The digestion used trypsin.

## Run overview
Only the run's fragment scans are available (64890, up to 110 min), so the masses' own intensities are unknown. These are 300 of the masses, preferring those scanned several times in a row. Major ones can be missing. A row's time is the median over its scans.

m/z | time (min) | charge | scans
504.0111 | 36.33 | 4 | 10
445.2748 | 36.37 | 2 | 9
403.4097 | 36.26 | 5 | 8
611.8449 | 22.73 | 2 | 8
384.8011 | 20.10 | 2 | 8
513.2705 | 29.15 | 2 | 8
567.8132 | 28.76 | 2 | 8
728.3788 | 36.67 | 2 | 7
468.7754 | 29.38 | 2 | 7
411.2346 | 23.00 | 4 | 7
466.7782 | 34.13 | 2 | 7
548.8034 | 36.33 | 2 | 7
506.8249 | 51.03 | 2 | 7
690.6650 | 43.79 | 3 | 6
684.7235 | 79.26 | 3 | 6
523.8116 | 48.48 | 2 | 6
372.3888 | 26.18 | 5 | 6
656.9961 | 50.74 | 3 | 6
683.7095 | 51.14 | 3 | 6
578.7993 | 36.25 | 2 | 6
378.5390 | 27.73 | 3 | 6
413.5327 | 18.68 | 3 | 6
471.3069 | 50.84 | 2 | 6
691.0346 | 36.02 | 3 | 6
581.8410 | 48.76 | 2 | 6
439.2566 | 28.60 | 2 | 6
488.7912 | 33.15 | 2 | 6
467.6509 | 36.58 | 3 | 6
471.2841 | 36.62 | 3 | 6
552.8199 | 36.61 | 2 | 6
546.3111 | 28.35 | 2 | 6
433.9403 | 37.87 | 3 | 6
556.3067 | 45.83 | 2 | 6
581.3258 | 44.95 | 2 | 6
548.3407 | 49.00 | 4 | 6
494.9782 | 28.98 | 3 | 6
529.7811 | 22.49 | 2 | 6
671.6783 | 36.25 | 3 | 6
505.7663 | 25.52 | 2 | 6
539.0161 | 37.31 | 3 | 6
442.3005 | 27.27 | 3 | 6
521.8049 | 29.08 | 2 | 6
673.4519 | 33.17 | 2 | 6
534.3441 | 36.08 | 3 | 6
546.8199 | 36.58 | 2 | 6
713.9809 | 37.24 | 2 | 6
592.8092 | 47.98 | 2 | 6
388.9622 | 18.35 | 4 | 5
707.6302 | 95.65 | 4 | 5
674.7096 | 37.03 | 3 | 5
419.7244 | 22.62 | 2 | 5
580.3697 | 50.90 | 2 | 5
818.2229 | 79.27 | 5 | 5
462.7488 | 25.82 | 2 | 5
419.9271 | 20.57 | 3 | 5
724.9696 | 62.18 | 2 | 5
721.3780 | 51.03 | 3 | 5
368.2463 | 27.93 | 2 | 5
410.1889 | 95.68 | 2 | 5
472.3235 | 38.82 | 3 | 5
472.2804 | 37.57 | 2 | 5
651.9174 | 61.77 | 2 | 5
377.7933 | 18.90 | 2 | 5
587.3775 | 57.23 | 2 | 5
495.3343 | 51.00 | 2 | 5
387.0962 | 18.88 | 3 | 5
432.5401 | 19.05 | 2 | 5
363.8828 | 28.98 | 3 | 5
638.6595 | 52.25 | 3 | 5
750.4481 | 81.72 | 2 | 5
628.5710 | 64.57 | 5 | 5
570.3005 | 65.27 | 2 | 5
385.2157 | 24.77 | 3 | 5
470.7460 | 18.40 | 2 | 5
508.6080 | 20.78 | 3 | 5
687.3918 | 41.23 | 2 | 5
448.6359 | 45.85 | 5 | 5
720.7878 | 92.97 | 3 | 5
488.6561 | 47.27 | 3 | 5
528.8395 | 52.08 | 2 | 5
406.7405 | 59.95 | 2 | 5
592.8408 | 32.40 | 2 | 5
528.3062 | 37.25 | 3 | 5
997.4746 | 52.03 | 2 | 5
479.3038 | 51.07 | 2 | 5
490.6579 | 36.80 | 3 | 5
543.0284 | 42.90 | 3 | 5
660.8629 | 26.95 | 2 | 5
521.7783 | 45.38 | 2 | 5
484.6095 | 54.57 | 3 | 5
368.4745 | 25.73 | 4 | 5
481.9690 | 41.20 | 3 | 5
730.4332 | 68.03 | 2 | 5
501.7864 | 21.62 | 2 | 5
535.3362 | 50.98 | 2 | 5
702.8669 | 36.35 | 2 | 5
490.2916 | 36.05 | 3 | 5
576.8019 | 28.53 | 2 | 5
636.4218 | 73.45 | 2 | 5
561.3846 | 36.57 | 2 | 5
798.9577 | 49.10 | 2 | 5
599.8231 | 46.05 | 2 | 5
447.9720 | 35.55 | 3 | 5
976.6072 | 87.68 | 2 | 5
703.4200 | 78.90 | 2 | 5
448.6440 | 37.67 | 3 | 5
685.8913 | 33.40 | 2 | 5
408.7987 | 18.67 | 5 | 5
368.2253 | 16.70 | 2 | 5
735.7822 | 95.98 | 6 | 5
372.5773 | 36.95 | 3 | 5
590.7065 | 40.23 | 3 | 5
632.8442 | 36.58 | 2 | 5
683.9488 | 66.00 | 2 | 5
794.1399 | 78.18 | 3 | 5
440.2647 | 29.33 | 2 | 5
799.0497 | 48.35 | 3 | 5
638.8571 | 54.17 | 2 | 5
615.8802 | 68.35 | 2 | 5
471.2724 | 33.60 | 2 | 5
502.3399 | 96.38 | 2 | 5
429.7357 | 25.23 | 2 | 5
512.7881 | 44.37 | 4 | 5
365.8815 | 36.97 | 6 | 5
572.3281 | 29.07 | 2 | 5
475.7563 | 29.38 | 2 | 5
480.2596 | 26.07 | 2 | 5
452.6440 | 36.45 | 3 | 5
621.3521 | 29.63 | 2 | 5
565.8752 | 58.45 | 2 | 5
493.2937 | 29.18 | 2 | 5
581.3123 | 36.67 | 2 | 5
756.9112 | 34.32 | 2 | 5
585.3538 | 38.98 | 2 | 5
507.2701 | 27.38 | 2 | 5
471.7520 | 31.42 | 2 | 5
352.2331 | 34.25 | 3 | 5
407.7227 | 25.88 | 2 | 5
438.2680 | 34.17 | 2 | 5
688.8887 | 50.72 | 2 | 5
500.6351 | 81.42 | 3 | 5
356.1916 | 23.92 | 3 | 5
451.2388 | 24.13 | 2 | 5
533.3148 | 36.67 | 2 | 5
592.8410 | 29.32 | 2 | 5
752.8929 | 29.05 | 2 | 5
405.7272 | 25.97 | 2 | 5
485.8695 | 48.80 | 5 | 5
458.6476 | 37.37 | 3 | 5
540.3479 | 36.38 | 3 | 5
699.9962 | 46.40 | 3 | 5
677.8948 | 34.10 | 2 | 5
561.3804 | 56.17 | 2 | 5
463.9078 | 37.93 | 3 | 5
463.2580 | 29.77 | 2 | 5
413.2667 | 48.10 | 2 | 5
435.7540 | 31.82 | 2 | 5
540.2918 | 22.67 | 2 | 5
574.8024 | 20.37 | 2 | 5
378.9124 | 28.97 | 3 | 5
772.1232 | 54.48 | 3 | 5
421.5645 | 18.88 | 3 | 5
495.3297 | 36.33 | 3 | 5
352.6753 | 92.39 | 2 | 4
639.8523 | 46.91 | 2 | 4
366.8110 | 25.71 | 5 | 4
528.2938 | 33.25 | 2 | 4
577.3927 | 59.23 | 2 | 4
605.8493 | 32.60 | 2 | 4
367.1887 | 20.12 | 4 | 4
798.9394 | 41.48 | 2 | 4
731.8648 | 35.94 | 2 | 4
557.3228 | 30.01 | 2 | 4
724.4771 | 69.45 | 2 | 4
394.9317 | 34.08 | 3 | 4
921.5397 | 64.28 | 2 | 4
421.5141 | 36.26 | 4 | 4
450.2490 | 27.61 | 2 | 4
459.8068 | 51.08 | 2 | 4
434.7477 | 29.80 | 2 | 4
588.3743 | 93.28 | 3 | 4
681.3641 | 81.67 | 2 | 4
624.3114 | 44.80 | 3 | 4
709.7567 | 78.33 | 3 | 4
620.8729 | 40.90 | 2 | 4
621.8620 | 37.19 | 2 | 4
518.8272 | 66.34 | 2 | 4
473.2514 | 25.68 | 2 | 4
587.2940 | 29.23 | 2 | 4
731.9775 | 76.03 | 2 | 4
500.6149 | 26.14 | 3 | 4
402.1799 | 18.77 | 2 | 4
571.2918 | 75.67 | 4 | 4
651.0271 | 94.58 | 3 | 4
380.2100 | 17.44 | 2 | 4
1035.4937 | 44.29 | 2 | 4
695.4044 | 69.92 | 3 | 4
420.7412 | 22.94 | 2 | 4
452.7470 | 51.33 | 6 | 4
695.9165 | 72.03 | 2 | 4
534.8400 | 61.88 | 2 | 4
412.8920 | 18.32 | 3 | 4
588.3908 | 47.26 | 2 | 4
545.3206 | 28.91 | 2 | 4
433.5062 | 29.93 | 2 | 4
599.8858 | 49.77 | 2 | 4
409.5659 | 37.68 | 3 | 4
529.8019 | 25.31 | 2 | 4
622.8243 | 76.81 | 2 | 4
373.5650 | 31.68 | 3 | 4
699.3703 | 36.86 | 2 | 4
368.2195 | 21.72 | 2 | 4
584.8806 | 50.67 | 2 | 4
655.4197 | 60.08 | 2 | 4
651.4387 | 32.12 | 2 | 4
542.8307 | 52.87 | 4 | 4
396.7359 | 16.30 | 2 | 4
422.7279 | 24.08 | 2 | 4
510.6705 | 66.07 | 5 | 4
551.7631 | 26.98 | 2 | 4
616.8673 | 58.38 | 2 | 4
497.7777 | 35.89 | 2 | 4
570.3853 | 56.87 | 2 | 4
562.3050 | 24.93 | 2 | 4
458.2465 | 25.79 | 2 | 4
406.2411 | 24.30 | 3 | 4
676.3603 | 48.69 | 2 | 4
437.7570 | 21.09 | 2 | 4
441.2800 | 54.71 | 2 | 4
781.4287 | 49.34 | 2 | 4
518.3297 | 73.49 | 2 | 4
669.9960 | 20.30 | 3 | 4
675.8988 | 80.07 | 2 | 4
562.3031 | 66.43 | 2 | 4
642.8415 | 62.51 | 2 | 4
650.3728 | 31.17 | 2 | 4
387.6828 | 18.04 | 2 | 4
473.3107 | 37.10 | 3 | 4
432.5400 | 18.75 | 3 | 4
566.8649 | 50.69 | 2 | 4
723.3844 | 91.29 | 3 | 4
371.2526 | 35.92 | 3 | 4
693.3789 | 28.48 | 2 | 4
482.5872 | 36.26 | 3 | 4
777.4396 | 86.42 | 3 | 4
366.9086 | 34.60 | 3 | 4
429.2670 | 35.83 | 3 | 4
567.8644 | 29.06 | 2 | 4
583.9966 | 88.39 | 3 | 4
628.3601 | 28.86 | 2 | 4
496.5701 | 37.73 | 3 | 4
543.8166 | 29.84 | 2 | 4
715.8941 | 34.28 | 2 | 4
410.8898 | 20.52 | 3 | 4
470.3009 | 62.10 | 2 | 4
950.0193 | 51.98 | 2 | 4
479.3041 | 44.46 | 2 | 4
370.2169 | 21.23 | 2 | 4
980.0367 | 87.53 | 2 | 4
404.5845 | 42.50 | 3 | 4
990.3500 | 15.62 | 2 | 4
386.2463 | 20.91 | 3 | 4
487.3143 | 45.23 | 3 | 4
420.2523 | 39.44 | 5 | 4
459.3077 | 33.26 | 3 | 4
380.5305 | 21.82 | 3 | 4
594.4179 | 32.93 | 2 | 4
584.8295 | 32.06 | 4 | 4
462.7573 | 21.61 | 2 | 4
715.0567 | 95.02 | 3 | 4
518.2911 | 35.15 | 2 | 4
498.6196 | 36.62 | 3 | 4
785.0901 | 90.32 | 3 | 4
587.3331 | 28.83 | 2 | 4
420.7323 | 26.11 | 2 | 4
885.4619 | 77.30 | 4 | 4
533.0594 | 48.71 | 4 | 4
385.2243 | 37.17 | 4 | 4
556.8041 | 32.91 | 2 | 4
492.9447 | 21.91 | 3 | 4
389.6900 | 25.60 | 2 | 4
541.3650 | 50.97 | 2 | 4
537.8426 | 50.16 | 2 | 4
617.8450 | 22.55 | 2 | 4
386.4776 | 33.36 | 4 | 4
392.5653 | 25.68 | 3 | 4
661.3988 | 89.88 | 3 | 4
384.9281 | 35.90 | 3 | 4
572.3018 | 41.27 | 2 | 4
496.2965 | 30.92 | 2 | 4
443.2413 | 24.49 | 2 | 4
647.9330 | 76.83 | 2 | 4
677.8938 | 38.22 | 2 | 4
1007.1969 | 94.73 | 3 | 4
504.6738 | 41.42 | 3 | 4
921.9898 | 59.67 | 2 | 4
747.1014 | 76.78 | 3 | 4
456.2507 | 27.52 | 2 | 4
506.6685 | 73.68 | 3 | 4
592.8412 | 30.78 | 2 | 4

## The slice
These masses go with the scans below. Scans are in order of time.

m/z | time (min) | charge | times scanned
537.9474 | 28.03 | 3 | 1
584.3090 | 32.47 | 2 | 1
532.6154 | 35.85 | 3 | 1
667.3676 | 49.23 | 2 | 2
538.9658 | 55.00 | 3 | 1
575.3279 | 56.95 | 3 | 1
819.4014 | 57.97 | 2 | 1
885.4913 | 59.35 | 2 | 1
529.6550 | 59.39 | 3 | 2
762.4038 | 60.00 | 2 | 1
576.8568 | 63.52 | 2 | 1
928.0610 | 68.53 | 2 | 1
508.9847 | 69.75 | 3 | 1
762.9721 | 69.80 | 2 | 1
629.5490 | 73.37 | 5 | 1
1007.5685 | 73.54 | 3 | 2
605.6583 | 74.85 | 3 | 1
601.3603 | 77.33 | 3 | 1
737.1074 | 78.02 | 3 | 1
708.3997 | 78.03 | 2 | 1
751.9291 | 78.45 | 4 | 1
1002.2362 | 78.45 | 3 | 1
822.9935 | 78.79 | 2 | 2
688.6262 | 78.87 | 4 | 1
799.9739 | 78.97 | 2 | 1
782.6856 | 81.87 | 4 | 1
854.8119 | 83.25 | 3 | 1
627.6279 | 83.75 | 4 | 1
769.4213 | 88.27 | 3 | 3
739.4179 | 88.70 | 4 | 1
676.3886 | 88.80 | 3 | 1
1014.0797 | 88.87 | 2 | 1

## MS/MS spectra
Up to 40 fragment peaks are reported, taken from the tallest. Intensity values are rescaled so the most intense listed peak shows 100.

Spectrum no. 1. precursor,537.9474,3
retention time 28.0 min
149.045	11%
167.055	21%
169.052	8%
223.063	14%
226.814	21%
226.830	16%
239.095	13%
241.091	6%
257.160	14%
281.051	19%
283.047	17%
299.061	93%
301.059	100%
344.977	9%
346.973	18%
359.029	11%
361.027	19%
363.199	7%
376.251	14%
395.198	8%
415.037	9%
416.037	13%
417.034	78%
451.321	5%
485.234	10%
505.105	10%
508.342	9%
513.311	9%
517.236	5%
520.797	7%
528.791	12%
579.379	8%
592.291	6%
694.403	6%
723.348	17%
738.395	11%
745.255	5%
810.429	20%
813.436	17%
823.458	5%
Assignments: {"b2++": 257.160, "b1+": 376.251, "b4++": 395.198, "y1+": 451.321, "y2+": 508.342, "b2+": 513.311, "b6++": 517.236, "y3+": 579.379, "y4+": 694.403}
Best candidate: (+304.21)-AHM(+15.99)EEDAGK(+304.21)
Confidence: probable, 90%
Other candidates: -

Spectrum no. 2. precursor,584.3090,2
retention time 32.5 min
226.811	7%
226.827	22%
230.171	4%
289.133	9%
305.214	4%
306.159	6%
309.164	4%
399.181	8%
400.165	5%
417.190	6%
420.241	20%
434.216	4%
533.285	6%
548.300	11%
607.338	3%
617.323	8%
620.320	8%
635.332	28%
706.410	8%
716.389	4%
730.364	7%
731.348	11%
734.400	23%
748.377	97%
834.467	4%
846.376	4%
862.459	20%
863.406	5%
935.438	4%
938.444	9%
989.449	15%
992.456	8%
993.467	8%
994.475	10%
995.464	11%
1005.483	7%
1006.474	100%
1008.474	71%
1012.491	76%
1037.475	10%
Assignments: {"y2-NH3+": 289.133, "intact tag": 305.214, "y2+": 306.159, "y3-NH3+": 417.190, "b1+": 420.241, "y3+": 434.216, "y4+": 533.285, "b2+": 548.300, "a3+": 607.338, "b3-H2O+": 617.323, "y5+": 620.320, "b3+": 635.332, "a4+": 706.410, "b4-H2O+": 716.389, "y6-H2O+": 730.364, "y6-NH3+": 731.348, "b4+": 734.400, "y6+": 748.377, "a5+": 834.467, "b5+": 862.459}
Best candidate: (+304.21)-DQSVQMR
Confidence: secure, 99%
Other candidates: -

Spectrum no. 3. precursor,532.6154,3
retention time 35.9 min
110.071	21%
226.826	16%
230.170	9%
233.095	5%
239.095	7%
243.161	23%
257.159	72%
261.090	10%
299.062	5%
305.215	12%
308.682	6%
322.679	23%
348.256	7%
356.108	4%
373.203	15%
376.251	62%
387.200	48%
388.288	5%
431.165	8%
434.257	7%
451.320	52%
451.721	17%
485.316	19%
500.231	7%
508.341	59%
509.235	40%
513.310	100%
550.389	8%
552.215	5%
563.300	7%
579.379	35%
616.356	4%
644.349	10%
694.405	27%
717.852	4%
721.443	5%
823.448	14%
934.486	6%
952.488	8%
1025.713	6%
Relative to scan 1, this peptide measures about 16.00 Da lighter. Recurring here: scan 1's b1+, b2+, b2++, y1+, y2+, y3+ and y4+. Shifted by that mass, divided by the ion's charge: that scan's b4++ to 387.200, b6++ to 509.235.
Assignments: {"immonium H": 110.071, "int. ME-CO": 233.095, "b2++": 257.159, "int. ME": 261.090, "intact tag": 305.215, "b3++": 322.679, "a1+": 348.256, "b1+": 376.251, "b4++": 387.200, "y1+": 451.320, "b5++": 451.721, "a2+": 485.316, "b6-H2O++": 500.231, "y2+": 508.341, "b6++": 509.235, "b2+": 513.310, "y3+": 579.379, "a3+": 616.356, "b3+": 644.349, "y4+": 694.405, "y5+": 823.448, "y6-H2O+": 934.486, "y6+": 952.488}
Best candidate: (+304.21)-AHMEEDAGK(+304.21)
Confidence: secure, 99%
Other candidates: -

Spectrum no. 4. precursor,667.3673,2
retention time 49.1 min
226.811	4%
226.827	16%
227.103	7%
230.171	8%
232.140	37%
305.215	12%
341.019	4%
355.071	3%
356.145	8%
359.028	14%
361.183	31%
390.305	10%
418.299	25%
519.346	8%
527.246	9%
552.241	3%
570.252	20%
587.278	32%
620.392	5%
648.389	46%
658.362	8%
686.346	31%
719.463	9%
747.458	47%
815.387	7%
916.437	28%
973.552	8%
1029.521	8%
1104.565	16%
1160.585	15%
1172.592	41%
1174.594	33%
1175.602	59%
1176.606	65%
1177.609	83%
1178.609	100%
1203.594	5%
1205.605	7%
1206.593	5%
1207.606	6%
Assignments: {"y2+": 232.140, "intact tag": 305.215, "int. PEE": 356.145, "y3+": 361.183, "a1+": 390.305, "b1+": 418.299, "b2+": 519.346, "y5-NH3+": 570.252, "y5+": 587.278, "a3+": 620.392, "b3+": 648.389, "prec-H2O++": 658.362, "y6+": 686.346, "a4+": 719.463, "b4+": 747.458, "y7+": 815.387, "y8+": 916.437, "b6+": 973.552}
Best candidate: (+304.21)-LTEVPEEGR
Confidence: secure, 99%
Other candidates: -

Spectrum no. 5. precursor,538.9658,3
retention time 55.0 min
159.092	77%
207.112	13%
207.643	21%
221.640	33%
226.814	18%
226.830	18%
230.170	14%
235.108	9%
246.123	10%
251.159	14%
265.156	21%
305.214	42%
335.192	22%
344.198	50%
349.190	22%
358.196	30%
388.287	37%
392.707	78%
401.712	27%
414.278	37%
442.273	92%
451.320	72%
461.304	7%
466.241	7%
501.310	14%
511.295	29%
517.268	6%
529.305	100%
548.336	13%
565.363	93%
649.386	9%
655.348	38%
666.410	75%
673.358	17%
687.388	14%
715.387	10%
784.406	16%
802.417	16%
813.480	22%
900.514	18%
Assignments: {"immonium W": 159.092, "int. SF-CO": 207.112, "b1++": 221.640, "int. SF": 235.108, "b2++": 265.156, "intact tag": 305.214, "b3-H2O++": 349.190, "b3++": 358.196, "b4-H2O++": 392.707, "b4++": 401.712, "a1+": 414.278, "b1+": 442.273, "y1+": 451.320, "b5-H2O++": 466.241, "a2+": 501.310, "b2-H2O+": 511.295, "b2+": 529.305, "y2-NH3+": 548.336, "y2+": 565.363, "y3-NH3+": 649.386, "y3+": 666.410, "a3+": 687.388, "b3+": 715.387, "b4-H2O+": 784.406, "b4+": 802.417, "y4+": 813.480, "y5+": 900.514}
Best candidate: (+304.21)-HSWSFTNK(+304.21)
Confidence: secure, 99%
Other candidates: -

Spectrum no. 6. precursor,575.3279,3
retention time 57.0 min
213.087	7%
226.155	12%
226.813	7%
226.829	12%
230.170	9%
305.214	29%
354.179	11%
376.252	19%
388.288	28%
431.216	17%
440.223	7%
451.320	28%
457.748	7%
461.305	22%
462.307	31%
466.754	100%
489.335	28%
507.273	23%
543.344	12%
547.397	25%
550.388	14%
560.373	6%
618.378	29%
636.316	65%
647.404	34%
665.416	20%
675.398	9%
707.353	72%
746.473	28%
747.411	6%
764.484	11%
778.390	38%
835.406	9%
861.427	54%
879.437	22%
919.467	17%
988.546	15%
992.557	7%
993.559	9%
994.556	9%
Assignments: {"intact tag": 305.214, "y1+": 451.320, "b2+": 507.273, "y2+": 550.388, "b3+": 636.316, "y3+": 647.404, "b4+": 707.353, "y4+": 746.473, "b5+": 778.390, "b6-H2O+": 861.427, "b6+": 879.437}
Best candidate: (+304.21)-SDEAATVVD(-18.01)VK(+304.21)
Confidence: favoured, 70%
Other candidates: (+304.21)-SDEAAT(-18.01)VVDVK(+304.21) (outside chance, 10%)

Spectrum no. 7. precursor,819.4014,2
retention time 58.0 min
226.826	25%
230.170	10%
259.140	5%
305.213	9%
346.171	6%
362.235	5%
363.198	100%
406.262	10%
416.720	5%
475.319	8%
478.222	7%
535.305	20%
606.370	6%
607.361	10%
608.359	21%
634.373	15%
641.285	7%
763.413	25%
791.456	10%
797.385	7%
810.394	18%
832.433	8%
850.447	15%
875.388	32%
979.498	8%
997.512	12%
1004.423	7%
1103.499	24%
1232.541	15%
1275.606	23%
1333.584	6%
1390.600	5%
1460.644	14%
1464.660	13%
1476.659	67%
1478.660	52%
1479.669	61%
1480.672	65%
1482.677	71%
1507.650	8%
Assignments: {"y2-NH3+": 259.140, "intact tag": 305.213, "y3-NH3+": 346.171, "y3+": 363.198, "b1+": 406.262, "y4+": 478.222, "b2+": 535.305, "b3+": 634.373, "y5+": 641.285, "b4+": 763.413, "prec-H2O++": 810.394, "b5-H2O+": 832.433, "b5+": 850.447, "y7+": 875.388, "b6-H2O+": 979.498, "b6+": 997.512, "y8+": 1004.423, "y9+": 1103.499, "y10+": 1232.541, "b8+": 1275.606}
Best candidate: (+304.21)-TEVESFYDSTR
Confidence: secure, 99%
Other candidates: -

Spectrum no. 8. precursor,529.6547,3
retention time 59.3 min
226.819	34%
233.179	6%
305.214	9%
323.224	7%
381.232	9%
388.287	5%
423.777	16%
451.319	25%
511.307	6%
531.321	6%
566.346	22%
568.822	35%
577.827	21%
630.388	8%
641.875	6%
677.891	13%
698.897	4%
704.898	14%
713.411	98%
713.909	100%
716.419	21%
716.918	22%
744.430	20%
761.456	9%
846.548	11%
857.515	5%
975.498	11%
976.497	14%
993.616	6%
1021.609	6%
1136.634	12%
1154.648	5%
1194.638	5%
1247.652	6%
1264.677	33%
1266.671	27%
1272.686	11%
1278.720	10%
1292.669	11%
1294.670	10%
Assignments: {"intact tag": 305.214, "b4++": 381.232, "y1+": 451.319, "b6++": 511.307, "b2-NH3+": 531.321, "y2+": 566.346, "b7++": 568.822, "b3-NH3+": 630.388, "y3+": 713.411, "b4-NH3+": 744.430, "b4+": 761.456, "b5-NH3+": 857.515, "a6+": 993.616, "b6+": 1021.609, "b7+": 1136.634}
Best candidate: (+304.21)-RSVNIFDK(+304.21)
Confidence: secure, 99%
Other candidates: -

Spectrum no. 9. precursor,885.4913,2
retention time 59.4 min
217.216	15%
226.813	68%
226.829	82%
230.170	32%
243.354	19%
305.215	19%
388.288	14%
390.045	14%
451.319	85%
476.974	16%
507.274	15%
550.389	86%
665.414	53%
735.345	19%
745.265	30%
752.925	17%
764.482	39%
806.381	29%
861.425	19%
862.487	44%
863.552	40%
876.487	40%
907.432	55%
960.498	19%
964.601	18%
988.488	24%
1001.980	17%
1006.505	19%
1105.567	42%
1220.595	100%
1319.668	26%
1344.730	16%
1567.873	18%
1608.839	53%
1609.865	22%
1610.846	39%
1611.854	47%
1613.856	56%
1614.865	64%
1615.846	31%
Assignments: {"intact tag": 305.215, "y1+": 451.319, "a2+": 507.274, "y2+": 550.389, "y3+": 665.414, "b4+": 735.345, "y4+": 764.482, "b5+": 806.381, "y5+": 863.552, "prec-H2O++": 876.487, "b6+": 907.432, "y6+": 964.601, "b7-H2O+": 988.488, "b7+": 1006.505, "b8+": 1105.567, "b9+": 1220.595, "b10+": 1319.668}
Best candidate: (+304.21)-S(+27.99)DEAATVVDVK(+304.21)
Confidence: outside chance, 30%
Other candidates: -

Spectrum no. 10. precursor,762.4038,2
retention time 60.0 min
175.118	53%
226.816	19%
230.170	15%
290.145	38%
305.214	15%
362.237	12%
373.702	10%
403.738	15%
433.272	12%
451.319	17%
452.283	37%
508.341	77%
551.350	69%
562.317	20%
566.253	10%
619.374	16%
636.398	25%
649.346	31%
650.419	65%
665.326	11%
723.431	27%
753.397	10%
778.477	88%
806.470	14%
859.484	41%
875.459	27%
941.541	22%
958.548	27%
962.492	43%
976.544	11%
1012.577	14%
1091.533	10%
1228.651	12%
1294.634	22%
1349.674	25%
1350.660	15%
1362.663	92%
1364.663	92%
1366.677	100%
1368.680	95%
Assignments: {"y1+": 175.118, "y2+": 290.145, "intact tag": 305.214, "b1+": 362.237, "b2+": 433.272, "b3+": 562.317, "y4+": 566.253, "b4+": 649.346, "y5+": 665.326, "prec-H2O++": 753.397, "b6+": 859.484, "y7+": 875.459, "b7+": 958.548, "y8+": 962.492, "y9+": 1091.533}
Best candidate: (+304.21)-GAESPIVFEDR
Confidence: secure, 99%
Other candidates: -

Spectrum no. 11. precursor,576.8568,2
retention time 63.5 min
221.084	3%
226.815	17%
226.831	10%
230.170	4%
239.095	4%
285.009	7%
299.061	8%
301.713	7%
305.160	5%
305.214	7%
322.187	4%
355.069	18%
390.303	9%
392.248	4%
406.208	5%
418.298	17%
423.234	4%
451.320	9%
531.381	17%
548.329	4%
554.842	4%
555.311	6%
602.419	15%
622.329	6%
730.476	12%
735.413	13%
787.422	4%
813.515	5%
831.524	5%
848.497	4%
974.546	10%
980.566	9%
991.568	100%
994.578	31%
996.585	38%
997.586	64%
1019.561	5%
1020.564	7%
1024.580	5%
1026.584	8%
Assignments: {"y2-NH3+": 305.160, "intact tag": 305.214, "y2+": 322.187, "a1+": 390.303, "y3-NH3+": 406.208, "b1+": 418.298, "y3+": 423.234, "b2+": 531.381, "b3+": 602.419, "y5+": 622.329, "b4+": 730.476, "y6+": 735.413, "b5-H2O+": 813.515, "b5+": 831.524}
Best candidate: (+304.21)-IIAQTFR
Confidence: secure, 99%
Other candidates: -

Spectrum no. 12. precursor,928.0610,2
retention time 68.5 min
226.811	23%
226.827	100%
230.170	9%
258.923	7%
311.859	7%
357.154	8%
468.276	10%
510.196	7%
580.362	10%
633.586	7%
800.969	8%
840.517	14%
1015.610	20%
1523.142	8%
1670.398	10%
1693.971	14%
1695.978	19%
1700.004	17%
Assignments: {"b1+": 468.276, "y2+": 580.362, "y4+": 840.517, "b3+": 1015.610}
Best candidate: (+304.21)-YK(+304.21)DLFEK(+304.21)
Confidence: probable, 90%
Other candidates: -

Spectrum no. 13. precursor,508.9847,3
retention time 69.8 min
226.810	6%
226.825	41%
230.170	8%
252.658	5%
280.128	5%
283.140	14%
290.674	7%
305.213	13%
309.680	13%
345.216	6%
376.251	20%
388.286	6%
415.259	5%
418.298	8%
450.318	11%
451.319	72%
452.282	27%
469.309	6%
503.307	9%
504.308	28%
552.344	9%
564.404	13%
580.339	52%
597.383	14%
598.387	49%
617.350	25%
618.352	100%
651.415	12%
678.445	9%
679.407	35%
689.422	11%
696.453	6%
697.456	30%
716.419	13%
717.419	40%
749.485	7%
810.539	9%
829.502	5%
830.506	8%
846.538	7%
Assignments: {"int. PAN": 283.140, "intact tag": 305.213, "y5-NH3++": 415.259, "y1+": 451.319, "b1+": 452.282, "prec-NH3+++": 503.307, "a2+": 552.344, "y2+": 564.404, "b2+": 580.339, "a3+": 651.415, "y3+": 678.445, "b3+": 679.407, "y4+": 749.485, "y5+": 846.538}
Best candidate: (+304.21)-FQVPANIK(+304.21)
Confidence: secure, 99%
Other candidates: -
Likely co-fragmented peptide: (+304.21)-AQNVIVFK(+304.21) (3+), giving b2+ 504.308, y2+ 598.387, b3+ 618.352, y3+ 697.456, b4+ 717.419, y4+ 810.539, b5+ 830.506

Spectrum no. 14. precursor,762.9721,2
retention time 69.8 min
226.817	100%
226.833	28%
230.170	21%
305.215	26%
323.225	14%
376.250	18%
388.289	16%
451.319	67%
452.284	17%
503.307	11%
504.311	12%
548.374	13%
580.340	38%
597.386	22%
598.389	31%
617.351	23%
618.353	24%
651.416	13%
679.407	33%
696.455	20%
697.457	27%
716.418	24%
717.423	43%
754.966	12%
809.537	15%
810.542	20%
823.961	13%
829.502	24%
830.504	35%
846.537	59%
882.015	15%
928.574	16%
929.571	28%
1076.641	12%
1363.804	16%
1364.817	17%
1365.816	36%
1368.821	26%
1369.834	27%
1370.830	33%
Same neutral mass as scan 13, at another charge and at about the same time. Recurring here: scan 13's b1+, b2+, b3+, y1+ and y5+.
Assignments: {"intact tag": 305.215, "y1+": 451.319, "b1+": 452.284, "b2+": 580.340, "a3+": 651.416, "b3+": 679.407, "y5+": 846.537, "y6-NH3+": 928.574}
Best candidate: (+304.21)-FQVPANIK(+304.21)
Confidence: probable, 90%
Other candidates: -

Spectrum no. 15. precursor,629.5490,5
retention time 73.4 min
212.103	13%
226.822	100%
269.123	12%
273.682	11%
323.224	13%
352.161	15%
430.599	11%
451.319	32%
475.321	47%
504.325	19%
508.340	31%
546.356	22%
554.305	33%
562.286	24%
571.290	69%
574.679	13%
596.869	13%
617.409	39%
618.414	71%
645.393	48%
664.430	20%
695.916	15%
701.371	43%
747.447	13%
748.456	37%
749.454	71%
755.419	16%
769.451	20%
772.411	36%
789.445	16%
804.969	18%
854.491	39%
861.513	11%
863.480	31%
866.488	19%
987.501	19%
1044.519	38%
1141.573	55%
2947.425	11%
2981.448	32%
Assignments: {"y6+++": 430.599, "y1+": 451.319, "b2+": 475.321, "b3+": 546.356, "y10+++": 574.679, "y5++": 596.869, "y6++": 645.393, "y7++": 695.916, "y8++": 769.451, "b5-NH3+": 772.411, "b5+": 789.445, "y9++": 804.969, "y10++": 861.513}
Best candidate: (+304.21)-GIAQDAGGM(+15.99)GLMIAFTPHDGK(+304.21)K(+304.21)
Confidence: uncertain, 55%
Other candidates: (+304.21)-GIAQDAGGMGLM(+15.99)IAFTPHDGK(+304.21)K(+304.21) (outside chance, 35%)

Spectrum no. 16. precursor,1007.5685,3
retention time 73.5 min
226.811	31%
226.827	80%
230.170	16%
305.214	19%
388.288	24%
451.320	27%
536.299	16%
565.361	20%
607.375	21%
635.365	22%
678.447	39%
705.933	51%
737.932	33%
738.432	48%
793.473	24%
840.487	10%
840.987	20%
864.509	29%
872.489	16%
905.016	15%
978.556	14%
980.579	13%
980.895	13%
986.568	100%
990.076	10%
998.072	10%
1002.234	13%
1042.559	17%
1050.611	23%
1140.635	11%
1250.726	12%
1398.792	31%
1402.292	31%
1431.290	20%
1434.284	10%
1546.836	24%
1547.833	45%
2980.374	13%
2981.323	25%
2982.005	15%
Assignments: {"intact tag": 305.214, "y1+": 451.320, "b3+": 536.299, "y2+": 565.361, "a4+": 607.375, "b4+": 635.365, "y3+": 678.447, "b8++": 737.932, "b8++ 13C": 738.432, "y4+": 793.473, "y5+": 864.509, "b11++": 872.489, "b7-CH4SO+": 978.556, "y13++": 990.076, "b7+": 1042.559, "y7+": 1050.611, "y12+": 1546.836}
Best candidate: (+304.21)-GSSVM(+15.99)FLK(+304.21)PGDQVSVADLNK(+304.21)
Confidence: secure, 99%
Other candidates: -

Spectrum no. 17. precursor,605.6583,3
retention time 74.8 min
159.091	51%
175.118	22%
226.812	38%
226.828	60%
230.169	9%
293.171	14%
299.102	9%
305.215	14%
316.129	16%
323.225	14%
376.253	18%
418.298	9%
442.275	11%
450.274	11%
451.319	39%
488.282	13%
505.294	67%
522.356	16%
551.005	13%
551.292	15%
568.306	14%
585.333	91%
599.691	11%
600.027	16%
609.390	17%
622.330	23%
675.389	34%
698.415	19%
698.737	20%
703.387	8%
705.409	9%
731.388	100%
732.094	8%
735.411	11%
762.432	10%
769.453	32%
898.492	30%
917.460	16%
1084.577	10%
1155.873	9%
Assignments: {"immonium W": 159.091, "y1+": 175.118, "y5++": 293.171, "intact tag": 305.215, "int. EW": 316.129, "b1+": 376.253, "y4+": 488.282, "b2+": 505.294, "y5-NH3+": 568.306, "y5+": 585.333, "y6+": 698.415, "b4+": 731.388, "y7+": 769.453, "y8+": 898.492, "b5+": 917.460, "y9+": 1084.577}
Best candidate: (+304.21)-AQ(+0.98)PEWEALPAIER
Confidence: secure, 99%
Other candidates: -

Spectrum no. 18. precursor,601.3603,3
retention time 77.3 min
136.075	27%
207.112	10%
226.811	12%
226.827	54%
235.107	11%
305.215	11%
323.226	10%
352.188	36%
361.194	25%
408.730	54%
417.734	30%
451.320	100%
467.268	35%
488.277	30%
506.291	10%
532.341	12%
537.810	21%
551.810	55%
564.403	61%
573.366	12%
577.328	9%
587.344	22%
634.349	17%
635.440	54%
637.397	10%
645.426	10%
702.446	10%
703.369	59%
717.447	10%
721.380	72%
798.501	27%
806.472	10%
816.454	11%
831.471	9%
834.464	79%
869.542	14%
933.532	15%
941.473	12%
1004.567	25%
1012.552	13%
Assignments: {"immonium Y": 136.075, "int. AY-CO": 207.112, "int. AY": 235.107, "intact tag": 305.215, "y1+": 451.320, "b3-H2O+": 488.277, "b3+": 506.291, "y2+": 564.403, "b4+": 577.328, "b5+": 634.349, "y3+": 635.440, "b6-H2O+": 703.369, "b6+": 721.380, "y4+": 798.501, "a7+": 806.472, "b7-H2O+": 816.454, "b7+": 834.464, "y5+": 869.542, "b8+": 933.532, "b9+": 1004.567}
Best candidate: (+304.21)-GSGAGSLVAYALK(+304.21)
Confidence: secure, 99%
Other candidates: -

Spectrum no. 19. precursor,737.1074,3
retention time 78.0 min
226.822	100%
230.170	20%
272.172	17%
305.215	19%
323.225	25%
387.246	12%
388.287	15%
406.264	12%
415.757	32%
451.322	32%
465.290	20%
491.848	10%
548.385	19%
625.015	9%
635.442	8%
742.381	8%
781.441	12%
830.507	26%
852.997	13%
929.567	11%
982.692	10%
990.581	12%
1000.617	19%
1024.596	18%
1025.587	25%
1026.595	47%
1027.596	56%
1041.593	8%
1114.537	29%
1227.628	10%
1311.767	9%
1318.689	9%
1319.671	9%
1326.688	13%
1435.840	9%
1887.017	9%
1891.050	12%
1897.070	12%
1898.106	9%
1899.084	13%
Assignments: {"intact tag": 305.215, "b1+": 406.264, "y1+": 451.322, "y3++": 491.848, "y4++": 548.385, "b4+": 781.441, "y9++": 852.997, "y3+": 982.692, "b7+": 1114.537, "b8+": 1227.628, "b9+": 1326.688}
Best candidate: (+304.21)-TVFESMDLVK(+304.21)K(+304.21)
Confidence: secure, 99%
Other candidates: -

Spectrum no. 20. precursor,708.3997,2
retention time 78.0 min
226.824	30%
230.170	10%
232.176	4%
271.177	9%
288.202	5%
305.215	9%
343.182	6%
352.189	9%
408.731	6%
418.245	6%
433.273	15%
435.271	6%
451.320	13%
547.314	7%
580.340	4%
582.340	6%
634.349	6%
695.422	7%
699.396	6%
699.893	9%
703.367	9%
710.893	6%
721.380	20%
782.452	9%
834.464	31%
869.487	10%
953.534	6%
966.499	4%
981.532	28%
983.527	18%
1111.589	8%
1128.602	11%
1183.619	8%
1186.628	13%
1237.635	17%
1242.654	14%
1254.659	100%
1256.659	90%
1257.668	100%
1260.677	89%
Assignments: {"y2-NH3+": 271.177, "y2+": 288.202, "intact tag": 305.215, "y3-NH3+": 418.245, "b1+": 433.273, "y3+": 435.271, "b2+": 547.314, "y4+": 582.340, "b3+": 634.349, "y5+": 695.422, "prec-H2O++": 699.396, "prec-NH3++": 699.893, "b4-H2O+": 703.367, "b4+": 721.380, "y6+": 782.452, "b5+": 834.464, "y7+": 869.487, "a6+": 953.534, "y8-NH3+": 966.499, "b6+": 981.532, "y8+": 983.527, "b7+": 1128.602}
Best candidate: (+304.21)-QNSSLFFLR
Confidence: secure, 99%
Other candidates: -

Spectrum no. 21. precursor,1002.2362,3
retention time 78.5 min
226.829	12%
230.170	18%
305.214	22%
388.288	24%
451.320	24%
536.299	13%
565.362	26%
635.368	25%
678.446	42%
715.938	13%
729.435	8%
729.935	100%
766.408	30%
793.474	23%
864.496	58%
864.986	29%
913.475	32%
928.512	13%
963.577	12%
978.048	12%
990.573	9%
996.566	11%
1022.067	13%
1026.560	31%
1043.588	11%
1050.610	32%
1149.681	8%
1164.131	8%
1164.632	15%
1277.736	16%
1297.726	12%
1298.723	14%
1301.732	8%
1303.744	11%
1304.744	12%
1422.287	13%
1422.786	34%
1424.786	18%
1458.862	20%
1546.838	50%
Compared with scan 16, this peptide measures about 16.00 Da lighter. The peaks in common include that scan's b3+, b4+, y1+, y2+, y3+, y4+, y7+ and y12+. Moved by the same mass, divided by the ion's charge: scan 16's b7+ to 1026.560, b8++ to 729.935.
Assignments: {"intact tag": 305.214, "y1+": 451.320, "b3+": 536.299, "y2+": 565.362, "b4+": 635.368, "y3+": 678.446, "b8++": 729.935, "b5+": 766.408, "y4+": 793.474, "b6+": 913.475, "b12++": 928.512, "y6+": 963.577, "b13++": 978.048, "prec-NH3+++": 996.566, "b7+": 1026.560, "y7+": 1050.610, "y8+": 1149.681, "b17++": 1164.131, "b17++ 13C": 1164.632, "y9+": 1277.736, "b8+": 1458.862, "y12+": 1546.838}
Best candidate: (+304.21)-GSSVMFLK(+304.21)PGDQVSVADLNK(+304.21)
Confidence: secure, 99%
Other candidates: -

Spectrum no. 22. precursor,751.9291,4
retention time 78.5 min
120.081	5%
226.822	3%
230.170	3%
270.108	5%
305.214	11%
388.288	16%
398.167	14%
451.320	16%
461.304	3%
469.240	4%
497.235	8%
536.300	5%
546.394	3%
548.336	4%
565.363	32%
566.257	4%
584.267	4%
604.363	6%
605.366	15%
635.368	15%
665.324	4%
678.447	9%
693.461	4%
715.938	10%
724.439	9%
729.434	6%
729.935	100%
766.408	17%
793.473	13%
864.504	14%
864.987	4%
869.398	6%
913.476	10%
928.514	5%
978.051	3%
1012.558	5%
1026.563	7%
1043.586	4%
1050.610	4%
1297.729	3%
Same neutral mass as scan 21, at another charge and at about the same time. Shared peaks include scan 21's b8++, b12++, b13++, y1+, y2+, y3+, y4+ and y7+.
Assignments: {"immonium F": 120.081, "int. PGD": 270.108, "intact tag": 305.214, "int. PGDQ": 398.167, "y1+": 451.320, "int. PGDQV": 497.235, "b3+": 536.300, "int. LK(+304.21)": 546.394, "y2-NH3+": 548.336, "y2+": 565.363, "int. PGDQVS": 584.267, "b4+": 635.368, "y3+": 678.447, "int. FLK(+304.21)": 693.461, "b8++": 729.935, "b5+": 766.408, "y4+": 793.473, "y5+": 864.504, "b6+": 913.476, "b12++": 928.514, "b13++": 978.051, "b14-H2O++": 1012.558, "b7+": 1026.563, "y7+": 1050.610}
Best candidate: (+304.21)-GSSVMFLK(+304.21)PGDQVSVADLNK(+304.21)
Confidence: secure, 99%
Other candidates: -

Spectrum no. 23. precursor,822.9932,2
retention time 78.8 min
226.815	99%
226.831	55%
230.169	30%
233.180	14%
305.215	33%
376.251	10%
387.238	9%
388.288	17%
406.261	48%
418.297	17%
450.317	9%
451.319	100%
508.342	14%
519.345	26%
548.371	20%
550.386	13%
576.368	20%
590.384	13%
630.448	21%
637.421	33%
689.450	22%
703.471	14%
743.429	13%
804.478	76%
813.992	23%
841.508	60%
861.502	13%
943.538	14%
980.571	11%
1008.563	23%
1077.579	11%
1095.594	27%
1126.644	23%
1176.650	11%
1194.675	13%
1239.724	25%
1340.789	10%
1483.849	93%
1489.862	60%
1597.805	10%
Assignments: {"intact tag": 305.215, "b1+": 406.261, "y1+": 451.319, "b2+": 519.345, "a3+": 548.371, "y2+": 550.386, "b3+": 576.368, "y3+": 637.421, "b4+": 689.450, "b5+": 804.478, "prec-H2O++": 813.992, "y5+": 841.508, "b6+": 861.502, "a7+": 980.571, "b7+": 1008.563, "b8-H2O+": 1077.579, "b8+": 1095.594, "y8+": 1126.644, "b9-H2O+": 1176.650, "b9+": 1194.675, "y9+": 1239.724}
Best candidate: (+304.21)-TLGLDGFSVK(+304.21)
Confidence: secure, 99%
Other candidates: -

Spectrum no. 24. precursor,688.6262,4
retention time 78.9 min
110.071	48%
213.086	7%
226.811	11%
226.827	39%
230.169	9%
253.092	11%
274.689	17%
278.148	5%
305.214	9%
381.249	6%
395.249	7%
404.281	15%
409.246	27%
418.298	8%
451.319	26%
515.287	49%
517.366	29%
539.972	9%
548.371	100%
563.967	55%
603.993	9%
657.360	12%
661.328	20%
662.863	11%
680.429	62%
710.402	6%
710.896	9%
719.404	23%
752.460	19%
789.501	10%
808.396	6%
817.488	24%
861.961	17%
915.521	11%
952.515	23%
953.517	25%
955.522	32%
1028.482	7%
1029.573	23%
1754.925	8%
Assignments: {"immonium H": 110.071, "int. PD": 213.086, "int. HD": 253.092, "y2++": 274.689, "intact tag": 305.214, "b1+": 404.281, "b4++": 409.246, "y1+": 451.319, "b6++": 515.287, "b2+": 517.366, "y2+": 548.371, "b12+++": 563.967, "int. PPTIHD": 661.328, "b9++": 662.863, "b3+": 680.429, "b10-H2O++": 710.402, "b10++": 719.404, "y4+": 752.460, "b4+": 817.488, "y12++": 861.961, "y5+": 915.521, "b6+": 1029.573}
Best candidate: (+304.21)-VLYHPDPPTIHDFYGFPK(+304.21)
Confidence: secure, 99%
Other candidates: -

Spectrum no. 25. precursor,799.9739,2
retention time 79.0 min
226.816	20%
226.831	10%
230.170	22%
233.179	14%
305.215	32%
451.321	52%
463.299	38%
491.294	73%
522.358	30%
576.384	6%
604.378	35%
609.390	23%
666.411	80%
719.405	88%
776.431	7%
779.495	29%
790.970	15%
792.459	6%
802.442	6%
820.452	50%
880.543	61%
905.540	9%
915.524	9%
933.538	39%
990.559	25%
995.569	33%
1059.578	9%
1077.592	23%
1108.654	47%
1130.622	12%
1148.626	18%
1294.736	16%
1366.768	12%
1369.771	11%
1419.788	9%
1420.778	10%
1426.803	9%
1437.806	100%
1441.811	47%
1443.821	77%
Assignments: {"intact tag": 305.215, "y1+": 451.321, "a1+": 463.299, "b1+": 491.294, "y2+": 522.358, "a2+": 576.384, "b2+": 604.378, "y3+": 609.390, "y4+": 666.411, "b3+": 719.405, "y5+": 779.495, "prec-H2O++": 790.970, "a4+": 792.459, "b4-H2O+": 802.442, "b4+": 820.452, "y6+": 880.543, "a5+": 905.540, "b5-H2O+": 915.524, "b5+": 933.538, "b6+": 990.559, "y7+": 995.569, "b7-H2O+": 1059.578, "b7+": 1077.592, "y8+": 1108.654, "b8-H2O+": 1130.622, "b8+": 1148.626}
Best candidate: (+304.21)-WLDTLGSAK(+304.21)
Confidence: secure, 99%
Other candidates: -

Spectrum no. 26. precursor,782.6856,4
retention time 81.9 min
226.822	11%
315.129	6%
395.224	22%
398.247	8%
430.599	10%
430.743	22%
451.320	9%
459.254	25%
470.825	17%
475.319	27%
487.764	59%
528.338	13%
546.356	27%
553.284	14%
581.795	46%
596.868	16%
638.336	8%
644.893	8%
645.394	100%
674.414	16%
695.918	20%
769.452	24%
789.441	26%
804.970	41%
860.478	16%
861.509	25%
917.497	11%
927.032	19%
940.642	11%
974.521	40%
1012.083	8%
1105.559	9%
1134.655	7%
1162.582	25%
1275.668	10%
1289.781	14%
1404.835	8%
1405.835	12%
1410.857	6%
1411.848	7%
Assignments: {"int. AQD": 315.129, "y5+++": 398.247, "y6+++": 430.599, "y1+": 451.320, "y3++": 470.825, "b2+": 475.319, "y4++": 528.338, "b3+": 546.356, "y5++": 596.868, "y6++": 645.394, "b4+": 674.414, "y7++": 695.918, "y8++": 769.452, "b5+": 789.441, "y9++": 804.970, "b6+": 860.478, "y10++": 861.509, "b7+": 917.497, "y11++": 927.032, "y3+": 940.642, "b8+": 974.521, "y13++": 1012.083, "b9+": 1105.559, "b10+": 1162.582, "b11+": 1275.668, "y6+": 1289.781}
Best candidate: (+304.21)-GIAQDAGGMGLMIAFTPHDGK(+304.21)K(+304.21)
Confidence: secure, 99%
Other candidates: -

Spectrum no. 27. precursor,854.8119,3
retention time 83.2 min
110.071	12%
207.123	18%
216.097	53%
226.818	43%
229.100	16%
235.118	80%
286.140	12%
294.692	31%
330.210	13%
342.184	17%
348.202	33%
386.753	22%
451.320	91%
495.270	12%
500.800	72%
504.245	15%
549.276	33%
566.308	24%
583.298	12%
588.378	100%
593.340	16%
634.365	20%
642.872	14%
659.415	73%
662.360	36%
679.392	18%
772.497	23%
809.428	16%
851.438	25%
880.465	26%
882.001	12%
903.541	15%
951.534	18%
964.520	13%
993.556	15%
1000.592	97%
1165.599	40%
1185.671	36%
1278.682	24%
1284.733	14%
Assignments: {"immonium H": 110.071, "int. PH-CO": 207.123, "b2+": 216.097, "int. PM": 229.100, "int. PH": 235.118, "int. IGD": 286.140, "y2++": 294.692, "y3++": 330.210, "int. PML": 342.184, "int. PHI": 348.202, "y4++": 386.753, "y1+": 451.320, "int. PHIF": 495.270, "y6++": 500.800, "b5+": 549.276, "int. PHIFA": 566.308, "b11++": 583.298, "y2+": 588.378, "y8++": 593.340, "y9-NH3++": 634.365, "y9++": 642.872, "y3+": 659.415, "b6+": 662.360, "int. PHIFAI": 679.392, "y4+": 772.497, "b7+": 809.428, "b8+": 880.465, "y5+": 903.541, "b9+": 993.556, "y6+": 1000.592, "b11+": 1165.599, "y8+": 1185.671, "b12+": 1278.682, "y9+": 1284.733}
Best candidate: TNVPHIFAIGDIVGQPMLAHK(+304.21)
Confidence: secure, 99%
Other candidates: -

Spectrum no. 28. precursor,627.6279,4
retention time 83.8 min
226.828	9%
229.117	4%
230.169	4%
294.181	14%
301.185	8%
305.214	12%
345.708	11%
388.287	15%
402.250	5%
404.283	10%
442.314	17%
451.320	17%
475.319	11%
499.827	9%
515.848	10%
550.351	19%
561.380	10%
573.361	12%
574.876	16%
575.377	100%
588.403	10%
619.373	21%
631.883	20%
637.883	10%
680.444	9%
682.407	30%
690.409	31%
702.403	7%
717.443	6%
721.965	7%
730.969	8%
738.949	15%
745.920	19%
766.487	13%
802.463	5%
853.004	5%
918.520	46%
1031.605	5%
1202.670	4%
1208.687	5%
Assignments: {"int. LD": 229.117, "intact tag": 305.214, "b1+": 404.283, "y2++": 442.314, "y1+": 451.320, "y3++": 499.827, "y4++": 550.351, "b3+": 619.373, "y5++": 631.883, "y6++": 682.407, "b4+": 690.409, "y7++": 738.949, "y9++": 853.004, "b6+": 918.520, "b7+": 1031.605}
Best candidate: (+304.21)-VSQALDILTYTN(+0.98)K(+304.21)K(+304.21)
Confidence: secure, 99%
Other candidates: -

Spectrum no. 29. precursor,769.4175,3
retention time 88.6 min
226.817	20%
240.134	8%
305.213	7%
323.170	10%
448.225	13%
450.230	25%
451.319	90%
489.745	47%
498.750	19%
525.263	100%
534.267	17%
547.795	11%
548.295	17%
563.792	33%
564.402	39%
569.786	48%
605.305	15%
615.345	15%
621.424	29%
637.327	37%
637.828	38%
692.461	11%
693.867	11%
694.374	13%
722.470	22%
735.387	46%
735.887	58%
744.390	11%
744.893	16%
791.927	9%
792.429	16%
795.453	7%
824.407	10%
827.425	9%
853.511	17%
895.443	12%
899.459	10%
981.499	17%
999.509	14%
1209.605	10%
Assignments: {"intact tag": 305.213, "y1+": 451.319, "y2+": 564.402, "y3+": 621.424, "y4+": 722.470, "b4+": 824.407, "y5+": 853.511, "b5+": 895.443, "b9+": 1209.605}
Best candidate: (+304.21)-FEDQATAAAMLMTGIK(+304.21)
Confidence: secure, 99%
Other candidates: -

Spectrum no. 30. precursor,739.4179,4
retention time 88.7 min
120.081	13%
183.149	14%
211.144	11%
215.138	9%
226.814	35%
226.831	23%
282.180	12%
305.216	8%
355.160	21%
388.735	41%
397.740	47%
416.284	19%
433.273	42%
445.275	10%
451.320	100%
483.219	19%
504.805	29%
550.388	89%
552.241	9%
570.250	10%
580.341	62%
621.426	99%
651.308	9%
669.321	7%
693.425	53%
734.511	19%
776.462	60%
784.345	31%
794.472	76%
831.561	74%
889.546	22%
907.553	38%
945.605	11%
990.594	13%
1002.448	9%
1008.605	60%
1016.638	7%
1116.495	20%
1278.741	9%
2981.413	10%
Assignments: {"immonium F": 120.081, "int. PL-CO": 183.149, "int. PL": 211.144, "int. LT": 215.138, "int. PLA": 282.180, "intact tag": 305.216, "int. PAGE": 355.160, "y5++": 416.284, "b1+": 433.273, "y1+": 451.320, "int. PAGEQ": 483.219, "y2+": 550.388, "int. PAGEQS": 570.250, "b2+": 580.341, "y3+": 621.426, "b3+": 693.425, "y4+": 734.511, "b4-H2O+": 776.462, "b4+": 794.472, "y5+": 831.561, "b5-H2O+": 889.546, "b5+": 907.553, "y6+": 945.605, "b6-H2O+": 990.594, "b6+": 1008.605, "y7+": 1016.638, "y9+": 1278.741}
Best candidate: (+304.21)-QFLTLTPAGEQSVDFANPLAVK(+304.21)
Confidence: secure, 99%
Other candidates: -

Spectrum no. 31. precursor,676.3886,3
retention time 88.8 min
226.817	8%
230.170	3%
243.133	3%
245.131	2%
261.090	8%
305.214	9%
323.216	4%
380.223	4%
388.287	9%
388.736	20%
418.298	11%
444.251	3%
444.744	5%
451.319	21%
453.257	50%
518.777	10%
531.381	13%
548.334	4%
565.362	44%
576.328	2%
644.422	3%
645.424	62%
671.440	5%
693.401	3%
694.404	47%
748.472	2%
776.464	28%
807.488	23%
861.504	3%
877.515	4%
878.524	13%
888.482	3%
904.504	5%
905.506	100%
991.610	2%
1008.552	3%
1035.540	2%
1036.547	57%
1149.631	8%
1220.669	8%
Assignments: {"int. IE": 243.133, "int. ML": 245.131, "int. ME": 261.090, "intact tag": 305.214, "b1+": 418.298, "y1+": 451.319, "b2+": 531.381, "y2-NH3+": 548.334, "y2+": 565.362, "b3+": 645.424, "y3+": 694.404, "a4+": 748.472, "b4+": 776.464, "y4+": 807.488, "y5-NH3+": 861.504, "a5+": 877.515, "y5+": 878.524, "b5-NH3+": 888.482, "b5+": 905.506, "y6+": 991.610, "a6+": 1008.552, "b6+": 1036.547, "b7+": 1149.631, "b8+": 1220.669}
Best candidate: (+304.21)-LLNMEMLAIENK(+304.21)
Confidence: secure, 99%
Other candidates: -

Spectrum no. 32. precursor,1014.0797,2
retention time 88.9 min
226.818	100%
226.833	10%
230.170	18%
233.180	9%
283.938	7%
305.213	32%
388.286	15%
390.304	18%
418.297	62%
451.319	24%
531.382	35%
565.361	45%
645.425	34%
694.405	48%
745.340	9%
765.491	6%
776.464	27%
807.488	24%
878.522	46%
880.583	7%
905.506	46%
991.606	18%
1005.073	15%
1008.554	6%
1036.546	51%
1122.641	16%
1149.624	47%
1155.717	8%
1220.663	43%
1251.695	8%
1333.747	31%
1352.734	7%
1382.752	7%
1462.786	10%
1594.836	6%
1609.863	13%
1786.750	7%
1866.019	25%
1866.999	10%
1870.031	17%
The same neutral mass as scan 31, at another charge and at about the same time. The peaks in common include scan 31's b7+, b8+, y1+, y2+, y3+, y4+, y5+ and y6+.
Assignments: {"intact tag": 305.213, "a1+": 390.304, "b1+": 418.297, "y1+": 451.319, "b2+": 531.382, "y2+": 565.361, "b3+": 645.425, "y3+": 694.405, "b4+": 776.464, "y4+": 807.488, "y5+": 878.522, "b5+": 905.506, "y6+": 991.606, "prec-H2O++": 1005.073, "a6+": 1008.554, "b6+": 1036.546, "y7+": 1122.641, "b7+": 1149.624, "b8+": 1220.663, "y8+": 1251.695, "b9+": 1333.747, "b10+": 1462.786, "y11+": 1609.863}
Best candidate: (+304.21)-LLNMEMLAIENK(+304.21)
Confidence: secure, 99%
Other candidates: -

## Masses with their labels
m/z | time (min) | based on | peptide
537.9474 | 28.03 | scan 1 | (+304.21)-AHM(+15.99)EEDAGK(+304.21)
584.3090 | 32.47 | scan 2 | (+304.21)-DQSVQMR
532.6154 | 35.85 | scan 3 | (+304.21)-AHMEEDAGK(+304.21)
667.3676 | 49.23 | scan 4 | (+304.21)-LTEVPEEGR
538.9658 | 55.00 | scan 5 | (+304.21)-HSWSFTNK(+304.21)
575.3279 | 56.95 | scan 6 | (+304.21)-SDEAATVVD(-18.01)VK(+304.21) (site uncertain)
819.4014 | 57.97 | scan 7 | (+304.21)-TEVESFYDSTR
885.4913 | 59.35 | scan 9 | (+304.21)-S(+27.99)DEAATVVDVK(+304.21) (only a guess)
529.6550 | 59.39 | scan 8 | (+304.21)-RSVNIFDK(+304.21)
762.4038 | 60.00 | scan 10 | (+304.21)-GAESPIVFEDR
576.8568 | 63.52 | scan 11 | (+304.21)-IIAQTFR
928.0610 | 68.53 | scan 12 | (+304.21)-YK(+304.21)DLFEK(+304.21)
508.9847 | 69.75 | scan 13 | (+304.21)-FQVPANIK(+304.21)
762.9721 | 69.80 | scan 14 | (+304.21)-FQVPANIK(+304.21)
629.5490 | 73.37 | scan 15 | (+304.21)-GIAQDAGGM(+15.99)GLMIAFTPHDGK(+304.21)K(+304.21) (site uncertain)
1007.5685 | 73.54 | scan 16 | (+304.21)-GSSVM(+15.99)FLK(+304.21)PGDQVSVADLNK(+304.21)
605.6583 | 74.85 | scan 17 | (+304.21)-AQ(+0.98)PEWEALPAIER
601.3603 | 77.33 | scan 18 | (+304.21)-GSGAGSLVAYALK(+304.21)
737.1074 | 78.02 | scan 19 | (+304.21)-TVFESMDLVK(+304.21)K(+304.21)
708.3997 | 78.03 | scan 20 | (+304.21)-QNSSLFFLR
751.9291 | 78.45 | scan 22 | (+304.21)-GSSVMFLK(+304.21)PGDQVSVADLNK(+304.21)
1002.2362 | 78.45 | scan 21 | (+304.21)-GSSVMFLK(+304.21)PGDQVSVADLNK(+304.21)
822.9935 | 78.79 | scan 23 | (+304.21)-TLGLDGFSVK(+304.21)
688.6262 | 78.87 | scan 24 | (+304.21)-VLYHPDPPTIHDFYGFPK(+304.21)
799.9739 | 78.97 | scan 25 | (+304.21)-WLDTLGSAK(+304.21)
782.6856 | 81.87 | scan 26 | (+304.21)-GIAQDAGGMGLMIAFTPHDGK(+304.21)K(+304.21)
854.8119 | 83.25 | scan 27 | TNVPHIFAIGDIVGQPMLAHK(+304.21)
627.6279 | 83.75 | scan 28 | (+304.21)-VSQALDILTYTN(+0.98)K(+304.21)K(+304.21)
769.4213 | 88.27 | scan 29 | (+304.21)-FEDQATAAAMLMTGIK(+304.21)
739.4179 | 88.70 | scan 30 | (+304.21)-QFLTLTPAGEQSVDFANPLAVK(+304.21)
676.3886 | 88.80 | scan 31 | (+304.21)-LLNMEMLAIENK(+304.21)
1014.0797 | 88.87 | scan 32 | (+304.21)-LLNMEMLAIENK(+304.21)